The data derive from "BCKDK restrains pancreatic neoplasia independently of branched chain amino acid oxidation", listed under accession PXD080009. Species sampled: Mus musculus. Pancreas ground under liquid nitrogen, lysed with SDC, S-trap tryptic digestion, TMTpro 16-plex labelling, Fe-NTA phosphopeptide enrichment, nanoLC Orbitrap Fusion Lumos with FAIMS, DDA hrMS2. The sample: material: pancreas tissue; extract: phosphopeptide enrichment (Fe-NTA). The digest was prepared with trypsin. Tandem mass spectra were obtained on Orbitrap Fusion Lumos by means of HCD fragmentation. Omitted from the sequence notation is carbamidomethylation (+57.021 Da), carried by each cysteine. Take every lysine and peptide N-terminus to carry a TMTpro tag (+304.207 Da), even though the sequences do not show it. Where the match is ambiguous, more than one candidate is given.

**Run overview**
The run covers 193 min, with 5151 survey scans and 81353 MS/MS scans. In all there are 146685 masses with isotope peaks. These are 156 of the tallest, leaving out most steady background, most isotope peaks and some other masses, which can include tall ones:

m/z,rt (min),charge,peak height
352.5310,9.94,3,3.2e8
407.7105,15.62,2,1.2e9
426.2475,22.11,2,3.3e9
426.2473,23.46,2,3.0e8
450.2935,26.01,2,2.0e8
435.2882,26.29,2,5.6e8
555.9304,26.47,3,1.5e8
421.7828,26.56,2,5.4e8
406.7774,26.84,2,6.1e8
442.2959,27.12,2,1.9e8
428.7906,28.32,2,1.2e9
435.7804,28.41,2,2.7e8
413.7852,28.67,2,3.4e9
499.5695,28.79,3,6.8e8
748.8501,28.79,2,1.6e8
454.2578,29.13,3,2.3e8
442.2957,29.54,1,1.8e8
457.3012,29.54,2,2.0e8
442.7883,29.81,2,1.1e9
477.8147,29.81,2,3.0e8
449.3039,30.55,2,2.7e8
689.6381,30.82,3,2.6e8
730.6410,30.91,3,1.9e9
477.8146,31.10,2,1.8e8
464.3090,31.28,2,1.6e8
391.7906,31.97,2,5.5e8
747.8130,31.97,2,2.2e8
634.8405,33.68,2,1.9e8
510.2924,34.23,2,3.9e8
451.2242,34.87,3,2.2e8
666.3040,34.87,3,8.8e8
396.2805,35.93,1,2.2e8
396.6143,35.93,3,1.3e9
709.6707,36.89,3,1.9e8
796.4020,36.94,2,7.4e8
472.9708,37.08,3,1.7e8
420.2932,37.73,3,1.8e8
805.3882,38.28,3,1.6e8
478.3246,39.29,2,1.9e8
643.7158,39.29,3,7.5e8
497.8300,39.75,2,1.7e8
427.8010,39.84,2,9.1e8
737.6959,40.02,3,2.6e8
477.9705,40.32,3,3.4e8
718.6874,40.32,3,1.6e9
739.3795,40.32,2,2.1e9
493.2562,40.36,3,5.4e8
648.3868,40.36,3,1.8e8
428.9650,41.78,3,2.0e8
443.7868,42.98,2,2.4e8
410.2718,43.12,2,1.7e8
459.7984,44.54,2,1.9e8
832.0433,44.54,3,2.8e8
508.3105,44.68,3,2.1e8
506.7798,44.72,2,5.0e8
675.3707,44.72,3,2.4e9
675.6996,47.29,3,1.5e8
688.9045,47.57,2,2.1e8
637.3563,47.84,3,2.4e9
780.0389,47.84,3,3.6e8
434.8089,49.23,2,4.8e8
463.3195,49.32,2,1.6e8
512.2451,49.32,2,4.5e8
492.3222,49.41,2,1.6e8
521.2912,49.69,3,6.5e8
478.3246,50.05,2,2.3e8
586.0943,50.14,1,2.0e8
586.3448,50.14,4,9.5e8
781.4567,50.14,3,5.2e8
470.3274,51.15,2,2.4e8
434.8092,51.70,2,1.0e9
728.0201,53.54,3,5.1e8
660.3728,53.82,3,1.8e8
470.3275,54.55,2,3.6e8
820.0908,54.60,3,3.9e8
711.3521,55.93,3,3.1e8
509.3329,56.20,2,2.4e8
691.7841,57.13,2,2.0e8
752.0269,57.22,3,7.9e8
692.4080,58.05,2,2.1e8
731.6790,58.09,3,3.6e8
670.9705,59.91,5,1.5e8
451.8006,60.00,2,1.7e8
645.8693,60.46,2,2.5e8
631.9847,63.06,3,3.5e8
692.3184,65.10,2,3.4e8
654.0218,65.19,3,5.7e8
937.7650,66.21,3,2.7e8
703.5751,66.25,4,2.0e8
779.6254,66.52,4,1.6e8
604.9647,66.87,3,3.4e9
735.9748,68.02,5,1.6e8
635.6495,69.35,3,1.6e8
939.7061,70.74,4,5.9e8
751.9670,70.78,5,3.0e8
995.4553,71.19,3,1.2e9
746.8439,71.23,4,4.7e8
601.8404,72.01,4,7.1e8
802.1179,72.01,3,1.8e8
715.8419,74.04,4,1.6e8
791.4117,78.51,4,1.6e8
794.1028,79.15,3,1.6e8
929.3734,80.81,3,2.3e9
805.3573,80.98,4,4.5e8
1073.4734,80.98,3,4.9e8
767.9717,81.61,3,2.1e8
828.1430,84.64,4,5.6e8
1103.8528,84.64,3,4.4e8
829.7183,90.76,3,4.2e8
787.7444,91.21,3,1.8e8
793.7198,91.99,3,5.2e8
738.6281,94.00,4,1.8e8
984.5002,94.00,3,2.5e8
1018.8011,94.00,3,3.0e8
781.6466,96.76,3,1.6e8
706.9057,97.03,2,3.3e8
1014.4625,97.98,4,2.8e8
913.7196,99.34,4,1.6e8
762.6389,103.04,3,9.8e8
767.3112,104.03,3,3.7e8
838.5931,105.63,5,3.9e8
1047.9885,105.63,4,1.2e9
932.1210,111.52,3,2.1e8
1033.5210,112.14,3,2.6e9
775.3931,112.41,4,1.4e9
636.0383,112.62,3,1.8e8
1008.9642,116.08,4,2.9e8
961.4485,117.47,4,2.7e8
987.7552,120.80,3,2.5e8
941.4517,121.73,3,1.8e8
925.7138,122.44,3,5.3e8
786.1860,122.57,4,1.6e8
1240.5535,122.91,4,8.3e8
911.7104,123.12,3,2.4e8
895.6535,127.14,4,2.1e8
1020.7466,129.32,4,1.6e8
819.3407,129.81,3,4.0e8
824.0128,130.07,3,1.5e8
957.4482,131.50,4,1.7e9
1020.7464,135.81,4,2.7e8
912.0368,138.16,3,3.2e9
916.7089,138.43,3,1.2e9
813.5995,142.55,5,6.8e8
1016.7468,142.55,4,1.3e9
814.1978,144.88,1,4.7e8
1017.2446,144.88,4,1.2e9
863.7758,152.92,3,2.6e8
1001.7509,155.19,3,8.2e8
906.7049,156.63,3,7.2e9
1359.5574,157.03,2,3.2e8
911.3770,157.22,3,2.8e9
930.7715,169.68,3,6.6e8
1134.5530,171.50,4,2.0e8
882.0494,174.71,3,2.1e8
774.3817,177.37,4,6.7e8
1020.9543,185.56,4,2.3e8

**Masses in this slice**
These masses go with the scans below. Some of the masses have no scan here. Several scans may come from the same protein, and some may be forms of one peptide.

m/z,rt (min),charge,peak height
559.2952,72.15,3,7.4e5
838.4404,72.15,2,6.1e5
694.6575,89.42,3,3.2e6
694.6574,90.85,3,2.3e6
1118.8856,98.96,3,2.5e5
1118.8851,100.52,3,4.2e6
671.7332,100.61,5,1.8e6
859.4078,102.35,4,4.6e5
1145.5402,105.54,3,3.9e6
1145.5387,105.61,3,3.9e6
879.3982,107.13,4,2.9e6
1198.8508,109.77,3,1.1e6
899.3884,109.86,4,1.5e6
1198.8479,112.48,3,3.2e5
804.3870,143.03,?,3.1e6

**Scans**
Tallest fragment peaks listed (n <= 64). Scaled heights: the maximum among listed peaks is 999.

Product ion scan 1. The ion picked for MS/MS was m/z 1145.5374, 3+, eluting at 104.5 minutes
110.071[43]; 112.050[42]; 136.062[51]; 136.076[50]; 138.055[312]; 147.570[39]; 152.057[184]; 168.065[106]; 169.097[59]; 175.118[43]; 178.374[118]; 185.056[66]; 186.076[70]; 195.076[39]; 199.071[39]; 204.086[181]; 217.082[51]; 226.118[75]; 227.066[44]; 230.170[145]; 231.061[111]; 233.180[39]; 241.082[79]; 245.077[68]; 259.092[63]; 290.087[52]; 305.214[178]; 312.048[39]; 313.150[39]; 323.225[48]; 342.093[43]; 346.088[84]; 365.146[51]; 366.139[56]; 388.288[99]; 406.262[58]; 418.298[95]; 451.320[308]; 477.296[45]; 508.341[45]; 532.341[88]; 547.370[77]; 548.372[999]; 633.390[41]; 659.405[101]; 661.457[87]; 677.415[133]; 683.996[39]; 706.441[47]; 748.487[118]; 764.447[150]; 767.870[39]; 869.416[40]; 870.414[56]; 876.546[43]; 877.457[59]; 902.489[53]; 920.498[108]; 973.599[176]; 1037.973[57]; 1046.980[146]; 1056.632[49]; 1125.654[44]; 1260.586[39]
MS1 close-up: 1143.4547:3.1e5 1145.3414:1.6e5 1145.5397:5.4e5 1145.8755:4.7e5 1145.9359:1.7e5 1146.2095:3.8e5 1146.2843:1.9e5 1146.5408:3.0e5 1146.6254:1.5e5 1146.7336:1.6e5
Candidate sequences: {"TASISSS(ph)PSEGTPAVGSYGCT(ph)PQSLPK": "possible, 45%", "TASISS(ph)SPSEGTPAVGSYGCT(ph)PQSLPK": "unlikely, 20%", "TASISSSPSEGT(ph)PAVGSYGCT(ph)PQSLPK": "unlikely, 5%", "TASISSS(ph)PSEGT(ph)PAVGSYGCTPQSLPK": "unlikely, 5%", "none of these": "unlikely, 25%"}
What each peak is (best match): 548.372 y2 | 451.320 y1 | 305.214 intact tag | 973.599 y6 | 764.447 b5 | 677.415 b4 | 748.487 y4 | 920.498 b7-H3PO4 | 659.405 b4-H2O | 661.457 y3 | 226.118 internal PQ | 169.097 internal PA | 406.262 b1 | 217.082 internal SE | 365.146 internal GSYG | 136.076 imm(Y) | 1056.632 y7-H3PO4 | 477.296 b2 | 876.546 y5 | 767.870 y10(2+) | 199.071 internal SE-H2O | 313.150 internal PQS

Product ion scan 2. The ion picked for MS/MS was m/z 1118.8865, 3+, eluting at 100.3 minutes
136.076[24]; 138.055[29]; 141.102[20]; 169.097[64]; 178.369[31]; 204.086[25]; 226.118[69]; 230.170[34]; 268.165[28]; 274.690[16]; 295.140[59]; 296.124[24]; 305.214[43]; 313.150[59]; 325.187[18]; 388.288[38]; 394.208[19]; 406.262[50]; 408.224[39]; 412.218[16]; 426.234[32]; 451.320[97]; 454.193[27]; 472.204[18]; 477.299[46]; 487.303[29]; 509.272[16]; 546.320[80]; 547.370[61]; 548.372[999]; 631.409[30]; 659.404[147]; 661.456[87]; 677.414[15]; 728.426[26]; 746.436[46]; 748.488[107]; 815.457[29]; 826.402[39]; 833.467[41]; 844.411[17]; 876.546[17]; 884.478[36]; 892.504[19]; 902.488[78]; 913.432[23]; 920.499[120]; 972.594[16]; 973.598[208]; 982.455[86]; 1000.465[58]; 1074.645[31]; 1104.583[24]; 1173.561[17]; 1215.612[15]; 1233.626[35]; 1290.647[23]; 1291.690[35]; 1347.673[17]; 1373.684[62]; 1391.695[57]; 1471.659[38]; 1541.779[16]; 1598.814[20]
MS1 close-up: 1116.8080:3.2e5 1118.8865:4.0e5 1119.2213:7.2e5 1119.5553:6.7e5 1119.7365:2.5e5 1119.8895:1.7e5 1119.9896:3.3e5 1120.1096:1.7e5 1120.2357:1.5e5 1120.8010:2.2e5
Candidate sequences: {"TAS(ph)ISSSPSEGTPAVGSYGCTPQSLPK": "probable, 85%", "TASIS(ph)SSPSEGTPAVGSYGCTPQSLPK": "unlikely, 15%"}
What each peak is (best match): 548.372 y2 | 973.598 y6 | 659.404 b4-H3PO4 | 920.499 b7-H3PO4 | 748.488 y4 | 451.320 y1 | 661.456 y3 | 546.320 b3-H3PO4 | 226.118 internal PQ | 169.097 internal PA | 313.150 internal PQS | 295.140 internal PQS-H2O | 1000.465 b7-H2O | 1391.695 b12-H3PO4 | 406.262 b1 | 746.436 b5-H3PO4 | 477.299 b2 | 305.214 intact tag | 833.467 b6-H3PO4 | 826.402 b5-H2O | 1471.659 b12-H2O | 1233.626 b10-H3PO4 | 1291.690 y9 | 426.234 internal PQSL | 1074.645 y7 | 487.303 y6(2+) | 268.165 internal PAV | 1104.583 b9-H3PO4 | 136.076 imm(Y) | 913.432 b6-H2O | 1290.647 b11-H3PO4 | 141.102 internal PA-CO | 1598.814 y12 | 325.187 internal PAVG | 472.204 internal PSEGT | 844.411 b5 | 1347.673 y24-NH3(2+) | 876.546 y5 | 1541.779 y11 | 274.690 y2(2+) | 412.218 internal PAVGS

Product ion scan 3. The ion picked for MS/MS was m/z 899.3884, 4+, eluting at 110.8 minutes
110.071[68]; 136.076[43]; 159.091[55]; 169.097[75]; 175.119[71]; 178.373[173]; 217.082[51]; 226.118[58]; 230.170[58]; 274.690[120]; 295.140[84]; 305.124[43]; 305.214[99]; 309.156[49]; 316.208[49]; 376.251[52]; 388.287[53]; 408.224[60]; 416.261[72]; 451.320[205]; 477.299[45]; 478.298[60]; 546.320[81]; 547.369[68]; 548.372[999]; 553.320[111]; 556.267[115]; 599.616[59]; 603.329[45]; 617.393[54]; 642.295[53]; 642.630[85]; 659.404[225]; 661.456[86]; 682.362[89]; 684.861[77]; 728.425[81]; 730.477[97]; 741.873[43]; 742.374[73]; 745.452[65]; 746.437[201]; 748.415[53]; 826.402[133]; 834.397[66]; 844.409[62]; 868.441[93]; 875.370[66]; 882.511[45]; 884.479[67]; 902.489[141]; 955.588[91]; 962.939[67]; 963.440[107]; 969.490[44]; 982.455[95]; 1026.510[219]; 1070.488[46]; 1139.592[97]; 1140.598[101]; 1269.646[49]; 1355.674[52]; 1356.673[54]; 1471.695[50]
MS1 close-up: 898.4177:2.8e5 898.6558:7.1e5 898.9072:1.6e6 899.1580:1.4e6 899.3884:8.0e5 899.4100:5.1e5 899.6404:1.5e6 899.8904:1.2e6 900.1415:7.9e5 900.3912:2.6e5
Candidate sequences: {"TAS(ph)ISS(ph)S(ph)PSEGTPAVGSYGCTPQS(ph)LPK": "unlikely, 30%", "TAS(ph)ISSS(ph)PSEGTPAVGS(ph)YGCTPQS(ph)LPK": "unlikely, 20%", "TAS(ph)ISS(ph)SPSEGTPAVGSYGCT(ph)PQS(ph)LPK": "unlikely, 10%", "TAS(ph)ISS(ph)SPSEGT(ph)PAVGSYGCTPQS(ph)LPK": "unlikely, 10%", "none of these": "unlikely, 30%"}
What each peak is (best match): 548.372 y2 | 659.404 b4-H3PO4 | 451.320 y1 | 746.437 b5-H3PO4 | 826.402 b5-H2O | 274.690 y2(2+) | 305.214 intact tag | 730.477 y4-H3PO4 | 955.588 y6-H3PO4 | 661.456 y3 | 546.320 b3-H3PO4 | 844.409 b5 | 478.298 y6-H3PO4(2+) | 477.299 b2 | 136.076 imm(Y)

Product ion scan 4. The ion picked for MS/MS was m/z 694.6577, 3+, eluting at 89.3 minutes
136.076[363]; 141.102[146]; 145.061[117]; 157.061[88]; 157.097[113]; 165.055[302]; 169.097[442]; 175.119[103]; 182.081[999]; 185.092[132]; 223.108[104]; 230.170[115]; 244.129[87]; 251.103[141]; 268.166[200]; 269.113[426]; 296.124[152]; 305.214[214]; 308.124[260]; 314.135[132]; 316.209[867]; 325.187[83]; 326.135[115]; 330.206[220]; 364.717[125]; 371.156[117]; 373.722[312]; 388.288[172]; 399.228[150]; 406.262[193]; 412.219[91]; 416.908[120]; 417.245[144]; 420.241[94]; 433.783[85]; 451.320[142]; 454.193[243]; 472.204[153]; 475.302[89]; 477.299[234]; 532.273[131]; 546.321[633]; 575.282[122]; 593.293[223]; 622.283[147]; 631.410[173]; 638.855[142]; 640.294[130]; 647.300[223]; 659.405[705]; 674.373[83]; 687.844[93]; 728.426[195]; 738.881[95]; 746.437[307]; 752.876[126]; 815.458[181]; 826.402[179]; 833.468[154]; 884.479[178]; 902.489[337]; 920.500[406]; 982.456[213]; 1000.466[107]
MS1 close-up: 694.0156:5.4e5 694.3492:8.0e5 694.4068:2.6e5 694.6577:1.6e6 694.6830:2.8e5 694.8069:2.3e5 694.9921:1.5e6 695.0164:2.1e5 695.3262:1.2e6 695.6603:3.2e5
Against scan 2, the neutral mass is about 1272.69 Da lighter. The peaks in common include that scan's b1 and b2. Shifted by that mass: scan 2's y12 to 326.135 (y3 here).
Candidate sequences: {"TAS(ph)ISSSPSEGTPAVGSY": "confident, 98%"}
What each peak is: 182.081 y1 | 659.405 b4-H3PO4 | 546.321 b3-H3PO4 | 169.097 internal PA | 269.113 y2 | 920.500 b7-H3PO4 | 136.076 imm(Y) | 746.437 b5-H3PO4 | 308.124 y3-H2O | 477.299 b2 | 593.293 y6 | 305.214 intact tag | 268.166 internal PAV | 406.262 b1 | 826.402 b5-H2O | 833.468 b6-H3PO4 | 472.204 internal PSEGT | 296.124 internal PSE-H2O | 141.102 internal PA-CO | 251.103 y2-H2O | 185.092 internal SP | 314.135 internal PSE | 575.282 y6-H2O | 145.061 internal GS | 371.156 internal PSEG | 326.135 y3 | 157.097 internal VG | 1000.466 b7-H2O | 412.219 internal PAVGS | 244.129 internal VGS | 325.187 internal PAVG

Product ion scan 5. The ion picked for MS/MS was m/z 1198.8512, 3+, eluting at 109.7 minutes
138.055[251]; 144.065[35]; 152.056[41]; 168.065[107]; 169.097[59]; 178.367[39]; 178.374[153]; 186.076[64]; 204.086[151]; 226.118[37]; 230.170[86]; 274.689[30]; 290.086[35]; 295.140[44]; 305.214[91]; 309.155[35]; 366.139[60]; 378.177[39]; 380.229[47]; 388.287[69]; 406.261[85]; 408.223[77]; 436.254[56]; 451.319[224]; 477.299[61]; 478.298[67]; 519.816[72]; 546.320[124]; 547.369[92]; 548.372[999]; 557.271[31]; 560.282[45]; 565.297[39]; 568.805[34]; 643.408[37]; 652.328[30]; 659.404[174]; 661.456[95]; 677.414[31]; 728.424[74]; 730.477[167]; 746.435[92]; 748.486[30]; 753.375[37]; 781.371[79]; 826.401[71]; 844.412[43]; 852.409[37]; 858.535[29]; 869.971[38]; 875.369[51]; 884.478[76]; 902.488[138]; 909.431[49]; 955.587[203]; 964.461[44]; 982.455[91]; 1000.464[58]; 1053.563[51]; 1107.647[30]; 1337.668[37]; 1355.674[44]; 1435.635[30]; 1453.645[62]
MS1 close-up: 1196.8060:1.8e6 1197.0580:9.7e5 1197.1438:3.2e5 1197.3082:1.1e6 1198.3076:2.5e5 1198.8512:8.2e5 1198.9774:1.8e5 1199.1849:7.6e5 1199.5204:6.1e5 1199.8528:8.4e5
Relative to scan 2, this peptide measures about 239.89 Da heavier. Recurring here: scan 2's b1, b2, b5, y1, y2, y2(2+) and y3.
Candidate sequences: {"TASIS(ph)SS(ph)PSEGTPAVGSYGCT(ph)PQS(ph)LPK": "possible, 55%", "TASIS(ph)S(ph)SPSEGTPAVGSYGCT(ph)PQS(ph)LPK": "unlikely, 15%", "TASIS(ph)SS(ph)PSEGTPAVGS(ph)YGCTPQS(ph)LPK": "unlikely, 5%", "TASIS(ph)SS(ph)PSEGT(ph)PAVGSYGCTPQS(ph)LPK": "unlikely, 5%", "none of these": "unlikely, 20%"}
What each peak is (best match): 548.372 y2 | 451.319 y1 | 955.587 y6-H3PO4 | 659.404 b4-H2O | 730.477 y4-H3PO4 | 546.320 b3-H2O | 661.456 y3 | 746.435 b5-H3PO4 | 305.214 intact tag | 406.261 b1 | 826.401 b5-H2O | 478.298 y6-H3PO4(2+) | 477.299 b2 | 169.097 internal PA | 1000.464 b7-H3PO4 | 1053.563 y6 | 964.461 y15-H3PO4(2+) | 844.412 b5 | 226.118 internal PQ | 568.805 y7-H3PO4(2+) | 677.414 b4 | 274.689 y2(2+) | 858.535 y5-H3PO4

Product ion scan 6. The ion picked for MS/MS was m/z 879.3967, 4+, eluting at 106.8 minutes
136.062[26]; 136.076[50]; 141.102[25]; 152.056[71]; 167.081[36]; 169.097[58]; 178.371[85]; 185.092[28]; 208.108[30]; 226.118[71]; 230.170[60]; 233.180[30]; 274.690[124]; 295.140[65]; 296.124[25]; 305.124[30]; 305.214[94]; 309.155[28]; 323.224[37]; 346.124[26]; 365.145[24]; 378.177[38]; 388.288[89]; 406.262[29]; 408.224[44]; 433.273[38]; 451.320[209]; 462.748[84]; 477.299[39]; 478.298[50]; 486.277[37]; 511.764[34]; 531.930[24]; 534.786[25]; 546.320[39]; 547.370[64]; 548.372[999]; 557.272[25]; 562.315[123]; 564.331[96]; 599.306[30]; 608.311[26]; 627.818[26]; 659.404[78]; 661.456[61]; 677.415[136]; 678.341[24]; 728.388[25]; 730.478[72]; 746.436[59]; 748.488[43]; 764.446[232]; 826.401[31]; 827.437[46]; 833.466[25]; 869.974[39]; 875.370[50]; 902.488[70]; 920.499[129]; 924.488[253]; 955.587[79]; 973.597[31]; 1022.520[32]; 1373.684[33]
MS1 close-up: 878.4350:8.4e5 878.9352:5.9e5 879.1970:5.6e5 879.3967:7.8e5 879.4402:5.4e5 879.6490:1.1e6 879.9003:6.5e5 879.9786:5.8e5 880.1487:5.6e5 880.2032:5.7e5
Candidate sequences: {"TASISSS(ph)PSEGT(ph)PAVGSYGCT(ph)PQSLPK": "unlikely, 25%", "TASISSS(ph)PSEGT(ph)PAVGS(ph)YGCTPQSLPK": "unlikely, 15%", "TASISSS(ph)PS(ph)EGTPAVGSYGCT(ph)PQSLPK": "unlikely, 15%", "TASISSS(ph)PSEGT(ph)PAVGSYGCTPQS(ph)LPK": "unlikely, 10%", "none of these": "unlikely, 35%"}
What each peak is (best match): 548.372 y2 | 924.488 y15-H3PO4(2+) | 764.446 b5 | 451.320 y1 | 677.415 b4 | 920.499 b7-H3PO4 | 274.690 y2(2+) | 564.331 b3 | 305.214 intact tag | 955.587 y6-H2O | 659.404 b4-H2O | 730.478 y4-H2O | 226.118 internal PQ | 661.456 y3 | 746.436 b5-H2O | 169.097 internal PA | 136.076 imm(Y) | 478.298 y6-H2O(2+) | 748.488 y4 | 477.299 b2 | 546.320 b3-H2O | 167.081 internal PS-H2O | 973.597 y6 | 406.262 b1 | 185.092 internal PS | 833.466 b6-H2O | 141.102 internal PA-CO | 365.145 internal GSYG

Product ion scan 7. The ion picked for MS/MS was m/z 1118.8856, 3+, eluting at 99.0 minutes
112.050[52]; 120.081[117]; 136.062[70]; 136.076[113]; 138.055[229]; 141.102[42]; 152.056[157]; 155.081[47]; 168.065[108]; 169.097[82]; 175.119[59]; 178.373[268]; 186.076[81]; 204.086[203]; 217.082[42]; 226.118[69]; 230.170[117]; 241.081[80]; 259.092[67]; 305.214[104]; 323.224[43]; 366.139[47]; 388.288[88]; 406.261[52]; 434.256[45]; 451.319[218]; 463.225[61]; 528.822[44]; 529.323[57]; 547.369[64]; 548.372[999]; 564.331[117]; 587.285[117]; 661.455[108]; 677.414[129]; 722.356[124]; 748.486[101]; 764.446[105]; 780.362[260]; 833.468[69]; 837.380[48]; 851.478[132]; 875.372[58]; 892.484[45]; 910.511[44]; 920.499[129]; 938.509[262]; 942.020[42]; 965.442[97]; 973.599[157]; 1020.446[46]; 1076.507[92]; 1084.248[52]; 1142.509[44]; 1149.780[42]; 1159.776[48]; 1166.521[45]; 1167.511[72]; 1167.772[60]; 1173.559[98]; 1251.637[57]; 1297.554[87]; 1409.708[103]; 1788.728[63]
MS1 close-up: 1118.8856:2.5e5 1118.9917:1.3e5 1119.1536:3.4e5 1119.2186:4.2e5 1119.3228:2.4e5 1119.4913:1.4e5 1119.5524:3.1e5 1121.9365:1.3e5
Same precursor as scan 2. A modification may sit on another residue here, which would move the fragments between the two sites. The peaks in common include scan 2's b1, y1, y2, y3, y4 and y6.
Candidate sequences: {"TASISSSPSEGTPAVGSYGCT(ph)PQSLPK": "likely, 70%", "TASISSSPSEGTPAVGS(ph)YGCTPQSLPK": "unlikely, 20%", "TASISSSPSEGTPAVGSY(ph)GCTPQSLPK": "unlikely, 5%"}
What each peak is (best match): 548.372 y2 | 938.509 b7 | 451.319 y1 | 973.599 y6 | 851.478 b6 | 920.499 b7-H2O | 677.414 b4 | 564.331 b3 | 136.076 imm(Y) | 661.455 y3 | 764.446 b5 | 305.214 intact tag | 1409.708 b12 | 748.486 y4 | 169.097 internal PA | 226.118 internal PQ | 833.468 b6-H2O | 1251.637 b10 | 529.323 y7-H3PO4(2+) M+1 | 406.261 b1 | 528.822 y7-H3PO4(2+) | 910.511 a7 | 141.102 internal PA-CO | 217.082 internal SE

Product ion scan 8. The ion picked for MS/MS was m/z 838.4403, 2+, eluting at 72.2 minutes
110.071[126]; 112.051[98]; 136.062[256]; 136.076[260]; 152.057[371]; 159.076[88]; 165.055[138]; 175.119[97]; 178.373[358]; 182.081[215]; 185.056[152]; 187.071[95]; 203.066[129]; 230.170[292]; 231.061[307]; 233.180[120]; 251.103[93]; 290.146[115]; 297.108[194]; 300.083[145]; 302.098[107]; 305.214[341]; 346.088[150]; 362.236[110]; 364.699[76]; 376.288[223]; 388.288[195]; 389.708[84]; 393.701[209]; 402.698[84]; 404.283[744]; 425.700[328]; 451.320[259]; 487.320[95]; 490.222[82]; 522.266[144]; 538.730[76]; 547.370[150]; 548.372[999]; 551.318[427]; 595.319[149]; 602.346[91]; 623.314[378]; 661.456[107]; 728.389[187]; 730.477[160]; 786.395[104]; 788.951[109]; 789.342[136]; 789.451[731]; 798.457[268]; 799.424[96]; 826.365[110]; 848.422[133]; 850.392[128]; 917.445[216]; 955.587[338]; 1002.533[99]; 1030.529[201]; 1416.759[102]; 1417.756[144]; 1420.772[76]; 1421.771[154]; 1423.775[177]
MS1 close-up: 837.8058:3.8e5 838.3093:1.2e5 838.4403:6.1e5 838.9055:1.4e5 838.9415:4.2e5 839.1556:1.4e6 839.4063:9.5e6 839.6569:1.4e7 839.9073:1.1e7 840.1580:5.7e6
Relative to scan 2, this peptide measures about 1678.77 Da lighter. Recurring here: that scan's y1, y2 and y3.
Candidate sequences: {"GCTPQS(ph)LPK": "confident, 99%"}
What each peak is: 548.372 y2 | 789.451 precursor-H3PO4(2+) | 623.314 b3 | 305.214 intact tag | 955.587 y6-H3PO4 | 451.320 y1 | 917.445 b6-H3PO4 | 1030.529 b7-H3PO4 | 730.477 y4-H3PO4 | 595.319 a3 | 522.266 b2 | 848.422 b5 | 362.236 b1 | 661.456 y3

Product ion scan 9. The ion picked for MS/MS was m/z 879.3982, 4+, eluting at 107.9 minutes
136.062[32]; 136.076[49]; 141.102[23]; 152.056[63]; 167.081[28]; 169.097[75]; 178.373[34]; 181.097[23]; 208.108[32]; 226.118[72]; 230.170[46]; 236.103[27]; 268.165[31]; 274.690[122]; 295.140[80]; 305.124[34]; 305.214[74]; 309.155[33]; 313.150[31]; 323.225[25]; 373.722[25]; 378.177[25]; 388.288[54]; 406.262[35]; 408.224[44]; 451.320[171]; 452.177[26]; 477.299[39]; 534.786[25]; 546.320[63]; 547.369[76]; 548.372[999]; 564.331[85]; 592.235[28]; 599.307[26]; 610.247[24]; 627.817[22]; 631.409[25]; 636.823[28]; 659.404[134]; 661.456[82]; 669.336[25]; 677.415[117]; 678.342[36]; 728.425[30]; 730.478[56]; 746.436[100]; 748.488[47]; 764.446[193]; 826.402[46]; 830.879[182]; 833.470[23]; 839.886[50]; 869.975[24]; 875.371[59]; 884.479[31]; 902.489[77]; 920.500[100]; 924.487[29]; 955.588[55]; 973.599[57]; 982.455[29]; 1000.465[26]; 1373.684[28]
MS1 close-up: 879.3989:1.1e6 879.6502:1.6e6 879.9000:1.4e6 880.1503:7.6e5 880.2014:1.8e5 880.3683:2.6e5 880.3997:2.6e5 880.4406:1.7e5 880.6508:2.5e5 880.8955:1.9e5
Candidate sequences: {"TASISSS(ph)PSEGT(ph)PAVGS(ph)YGCTPQSLPK": "unlikely, 30%", "TASISSS(ph)PS(ph)EGTPAVGSYGCT(ph)PQSLPK": "unlikely, 25%", "TASISSS(ph)PS(ph)EGTPAVGS(ph)YGCTPQSLPK": "unlikely, 15%", "TASISSS(ph)PS(ph)EGT(ph)PAVGSYGCTPQSLPK": "unlikely, 10%", "none of these": "unlikely, 20%"}
What each peak is (best match): 548.372 y2 | 764.446 b5 | 451.320 y1 | 659.404 b4-H2O | 274.690 y2(2+) | 677.415 b4 | 920.500 b7-H3PO4 | 746.436 b5-H2O | 564.331 b3 | 661.456 y3 | 295.140 internal PQS-H2O | 169.097 internal PA | 305.214 intact tag | 226.118 internal PQ | 546.320 b3-H2O | 973.599 y6 | 730.478 y4-H2O | 955.588 y6-H2O | 136.076 imm(Y) | 748.488 y4 | 477.299 b2 | 406.262 b1 | 268.165 internal PAV | 313.150 internal PQS | 924.487 y15-H3PO4(2+) | 1000.465 b7-H2O | 141.102 internal PA-CO | 833.470 b6-H2O

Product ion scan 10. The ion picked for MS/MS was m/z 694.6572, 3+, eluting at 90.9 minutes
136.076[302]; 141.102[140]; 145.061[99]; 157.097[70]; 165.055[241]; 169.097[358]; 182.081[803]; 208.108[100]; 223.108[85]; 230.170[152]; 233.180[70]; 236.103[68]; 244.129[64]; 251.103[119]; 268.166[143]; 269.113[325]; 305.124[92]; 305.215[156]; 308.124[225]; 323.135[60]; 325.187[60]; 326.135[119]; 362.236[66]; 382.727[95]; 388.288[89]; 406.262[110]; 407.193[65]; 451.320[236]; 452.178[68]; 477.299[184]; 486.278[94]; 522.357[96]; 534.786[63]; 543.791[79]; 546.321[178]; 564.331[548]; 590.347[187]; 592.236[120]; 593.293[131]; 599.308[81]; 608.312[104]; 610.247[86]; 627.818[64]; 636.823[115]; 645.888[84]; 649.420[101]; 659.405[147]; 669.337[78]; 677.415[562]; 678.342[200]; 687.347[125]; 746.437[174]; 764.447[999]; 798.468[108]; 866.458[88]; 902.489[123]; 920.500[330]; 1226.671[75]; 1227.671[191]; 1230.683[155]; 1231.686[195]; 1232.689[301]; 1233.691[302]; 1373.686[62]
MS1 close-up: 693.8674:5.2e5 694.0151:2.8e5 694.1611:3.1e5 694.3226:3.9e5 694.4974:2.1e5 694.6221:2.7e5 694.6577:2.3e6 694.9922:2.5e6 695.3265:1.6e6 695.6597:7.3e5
Same precursor as scan 4, but 2 min later. A modification may sit on another residue here, which would move the fragments between the two sites. Recurring here: that scan's b1, b2, y1, y2, y3 and y6.
Candidate sequences: {"TASISSS(ph)PSEGTPAVGSY": "likely, 75%", "TASISS(ph)SPSEGTPAVGSY": "unlikely, 15%"}
What each peak is (best match): 764.447 b5 | 182.081 y1 | 677.415 b4 | 564.331 b3 | 169.097 internal PA | 920.500 b7-H3PO4 | 269.113 y2 | 136.076 imm(Y) | 308.124 y3-H2O | 477.299 b2 | 546.321 b3-H2O | 746.437 b5-H2O | 305.215 intact tag | 659.405 b4-H2O | 268.166 internal PAV | 141.102 internal PA-CO | 593.293 y6 | 251.103 y2-H2O | 326.135 y3 | 406.262 b1 | 649.420 a4 | 145.061 internal GS | 157.097 internal VG | 407.193 y4-H2O | 244.129 internal VGS | 325.187 internal PAVG

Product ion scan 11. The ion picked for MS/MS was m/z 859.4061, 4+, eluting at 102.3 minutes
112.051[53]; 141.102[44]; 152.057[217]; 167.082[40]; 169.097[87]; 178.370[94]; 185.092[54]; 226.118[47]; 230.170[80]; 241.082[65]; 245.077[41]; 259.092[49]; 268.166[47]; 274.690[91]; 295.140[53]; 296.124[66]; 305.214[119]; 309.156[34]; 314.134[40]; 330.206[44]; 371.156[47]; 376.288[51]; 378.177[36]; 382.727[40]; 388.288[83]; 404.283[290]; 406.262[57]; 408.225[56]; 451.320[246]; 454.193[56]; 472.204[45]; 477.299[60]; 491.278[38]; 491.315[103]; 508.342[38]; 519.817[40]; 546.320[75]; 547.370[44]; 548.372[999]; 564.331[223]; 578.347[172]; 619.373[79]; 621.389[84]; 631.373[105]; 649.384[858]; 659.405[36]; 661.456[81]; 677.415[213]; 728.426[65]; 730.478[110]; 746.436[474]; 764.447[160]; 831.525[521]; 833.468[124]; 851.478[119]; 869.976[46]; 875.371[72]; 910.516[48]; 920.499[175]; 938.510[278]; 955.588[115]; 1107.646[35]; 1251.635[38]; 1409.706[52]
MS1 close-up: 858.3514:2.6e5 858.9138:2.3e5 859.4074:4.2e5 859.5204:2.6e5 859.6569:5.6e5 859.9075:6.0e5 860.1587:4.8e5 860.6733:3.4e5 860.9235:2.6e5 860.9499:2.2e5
Against scan 2, the neutral mass is about 79.96 Da heavier. The peaks in common include scan 2's b1, b2, y1, y2, y2(2+) and y3.
Candidate sequences: {"TASISSSPSEGTPAVGSYGCT(ph)PQS(ph)LPK": "likely, 65%", "TASISSSPSEGTPAVGS(ph)YGCTPQS(ph)LPK": "unlikely, 20%", "TASISSSPSEGTPAVGSY(ph)GCTPQS(ph)LPK": "unlikely, 5%"}
What each peak is (best match): 548.372 y2 | 746.436 b5-H2O | 938.510 b7 | 451.320 y1 | 564.331 b3 | 677.415 b4 | 920.499 b7-H2O | 764.447 b5 | 833.468 b6-H2O | 305.214 intact tag | 851.478 b6 | 955.588 y6-H3PO4 | 730.478 y4-H3PO4 | 274.690 y2(2+) | 169.097 internal PA | 661.456 y3 | 546.320 b3-H2O | 296.124 internal PSE-H2O | 477.299 b2 | 406.262 b1 | 185.092 internal SP | 1409.706 b12 | 910.516 a7 | 226.118 internal PQ | 268.166 internal PAV | 371.156 internal PSEG | 472.204 internal PSEGT | 141.102 internal PA-CO | 314.134 internal PSE | 167.082 internal SP-H2O | 1251.635 b10 | 659.405 b4-H2O

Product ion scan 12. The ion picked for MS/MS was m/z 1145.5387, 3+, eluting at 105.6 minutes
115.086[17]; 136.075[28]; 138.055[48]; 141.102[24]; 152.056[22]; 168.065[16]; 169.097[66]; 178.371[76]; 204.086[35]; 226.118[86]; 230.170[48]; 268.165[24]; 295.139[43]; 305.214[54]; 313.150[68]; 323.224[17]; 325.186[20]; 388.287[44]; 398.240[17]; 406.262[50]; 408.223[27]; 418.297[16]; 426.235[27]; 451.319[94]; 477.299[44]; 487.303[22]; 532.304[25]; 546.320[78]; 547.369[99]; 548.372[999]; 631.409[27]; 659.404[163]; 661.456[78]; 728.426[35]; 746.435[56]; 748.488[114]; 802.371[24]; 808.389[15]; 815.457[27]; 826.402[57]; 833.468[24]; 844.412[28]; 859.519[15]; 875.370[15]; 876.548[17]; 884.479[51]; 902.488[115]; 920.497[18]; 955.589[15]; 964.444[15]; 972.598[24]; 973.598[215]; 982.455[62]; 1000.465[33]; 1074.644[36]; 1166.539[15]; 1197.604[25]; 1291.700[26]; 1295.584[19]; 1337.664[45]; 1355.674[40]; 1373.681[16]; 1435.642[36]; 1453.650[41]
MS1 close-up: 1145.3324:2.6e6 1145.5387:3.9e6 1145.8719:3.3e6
Candidate sequences: {"TAS(ph)ISSSPSEGT(ph)PAVGSYGCTPQSLPK": "possible, 50%", "TAS(ph)ISSSPSEGTPAVGS(ph)YGCTPQSLPK": "unlikely, 20%", "TAS(ph)ISSSPS(ph)EGTPAVGSYGCTPQSLPK": "unlikely, 10%", "TAS(ph)ISSS(ph)PSEGTPAVGSYGCTPQSLPK": "unlikely, 10%"}
What each peak is (best match): 548.372 y2 | 973.598 y6 | 659.404 b4-H3PO4 | 748.488 y4 | 451.319 y1 | 226.118 internal PQ | 546.320 b3-H3PO4 | 661.456 y3 | 313.150 internal PQS | 169.097 internal PA | 826.402 b5-H2O | 746.435 b5-H3PO4 | 305.214 intact tag | 406.262 b1 | 477.299 b2 | 295.139 internal PQS-H2O | 1074.644 y7 | 1000.465 b7-H2O | 844.412 b5 | 136.075 imm(Y) | 426.235 internal PQSL | 1291.700 y9 | 268.165 internal PAV | 833.468 b6-H3PO4 | 141.102 internal PA-CO | 487.303 y6(2+) | 325.186 internal PAVG | 920.497 b7-H3PO4 | 876.548 y5 | 955.589 y6-H2O | 859.519 y5-NH3

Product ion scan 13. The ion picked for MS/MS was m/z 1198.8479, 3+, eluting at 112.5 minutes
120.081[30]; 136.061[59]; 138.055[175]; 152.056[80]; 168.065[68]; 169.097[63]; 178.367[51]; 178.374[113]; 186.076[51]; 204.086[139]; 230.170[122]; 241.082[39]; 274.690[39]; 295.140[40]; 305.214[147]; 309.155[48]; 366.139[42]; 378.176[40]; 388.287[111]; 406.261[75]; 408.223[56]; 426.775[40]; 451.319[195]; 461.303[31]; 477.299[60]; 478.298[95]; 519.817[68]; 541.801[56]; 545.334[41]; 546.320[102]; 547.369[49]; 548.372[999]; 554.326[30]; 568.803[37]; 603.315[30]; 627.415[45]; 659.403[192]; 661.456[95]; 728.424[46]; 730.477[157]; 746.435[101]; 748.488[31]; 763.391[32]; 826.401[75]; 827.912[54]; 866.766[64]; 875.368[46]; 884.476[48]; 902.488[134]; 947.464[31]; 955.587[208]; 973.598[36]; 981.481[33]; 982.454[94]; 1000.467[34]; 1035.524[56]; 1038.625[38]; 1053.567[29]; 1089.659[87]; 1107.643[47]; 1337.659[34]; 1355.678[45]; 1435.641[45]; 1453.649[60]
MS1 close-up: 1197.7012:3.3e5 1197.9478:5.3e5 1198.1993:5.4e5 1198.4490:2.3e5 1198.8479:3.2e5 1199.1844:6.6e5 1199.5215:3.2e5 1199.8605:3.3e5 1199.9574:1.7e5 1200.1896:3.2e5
Against scan 2, this peptide measures about 239.88 Da heavier. Recurring here: that scan's b1, b2, y1, y2, y2(2+) and y3.
Candidate sequences: {"TASIS(ph)S(ph)SPSEGTPAVGSYGCT(ph)PQS(ph)LPK": "likely, 70%", "TASIS(ph)SSPSEGTPAVGSY(ph)GCT(ph)PQS(ph)LPK": "unlikely, 5%", "TAS(ph)ISS(ph)SPSEGTPAVGSY(ph)GCT(ph)PQSLPK": "unlikely, 5%", "none of these": "unlikely, 20%"}
What each peak is (best match): 548.372 y2 | 955.587 y6-H3PO4 | 451.319 y1 | 659.403 b4-H2O | 730.477 y4-H3PO4 | 305.214 intact tag | 546.320 b3-H2O | 746.435 b5-H3PO4 | 661.456 y3 | 478.298 y6-H3PO4(2+) | 826.401 b5-H2O | 406.261 b1 | 169.097 internal PA | 477.299 b2 | 274.690 y2(2+) | 568.803 y7-H3PO4(2+) | 1000.467 b7-H3PO4 | 1053.567 y6

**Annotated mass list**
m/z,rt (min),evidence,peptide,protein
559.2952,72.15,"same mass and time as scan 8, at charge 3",GCTPQS(ph)LPK,Larp1
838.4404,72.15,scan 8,GCTPQS(ph)LPK,Larp1
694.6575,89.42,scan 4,TAS(ph)ISSSPSEGTPAVGSY,Larp1
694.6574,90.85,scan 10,TASISSS(ph)PSEGTPAVGSY (site uncertain),Larp1
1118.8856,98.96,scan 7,TASISSSPSEGTPAVGSYGCT(ph)PQSLPK (site uncertain),Larp1
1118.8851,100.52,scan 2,TAS(ph)ISSSPSEGTPAVGSYGCTPQSLPK (site uncertain),Larp1
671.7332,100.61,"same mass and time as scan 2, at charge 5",TAS(ph)ISSSPSEGTPAVGSYGCTPQSLPK (site uncertain),Larp1
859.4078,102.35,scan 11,TASISSSPSEGTPAVGSYGCT(ph)PQS(ph)LPK (site uncertain),Larp1
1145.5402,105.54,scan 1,TASISSS(ph)PSEGTPAVGSYGCT(ph)PQSLPK (only a guess),"Larp1, if the peptide is right"
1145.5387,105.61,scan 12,TAS(ph)ISSSPSEGT(ph)PAVGSYGCTPQSLPK (site uncertain),Larp1
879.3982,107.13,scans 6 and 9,TASISSS(ph)PSEGT(ph)PAVGS(ph)YGCTPQSLPK (only a guess),"Larp1, if the peptide is right"
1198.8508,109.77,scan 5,TASIS(ph)SS(ph)PSEGTPAVGSYGCT(ph)PQS(ph)LPK (site uncertain),Larp1
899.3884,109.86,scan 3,TAS(ph)ISS(ph)S(ph)PSEGTPAVGSYGCTPQS(ph)LPK (only a guess),"Larp1, if the peptide is right"
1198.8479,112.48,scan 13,TASIS(ph)S(ph)SPSEGTPAVGSYGCT(ph)PQS(ph)LPK (uncertain),"Larp1, if the peptide is right"
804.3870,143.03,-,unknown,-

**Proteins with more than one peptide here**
- Scans 2, 4, 5, 7, 8, 10, 11 and 12: 3 peptides of La-related protein 1 (Larp1, Q6ZQ58). These scans cover residues 822-848 of its 1072 residues. Scans 1, 3, 6, 9 and 13 may belong here too.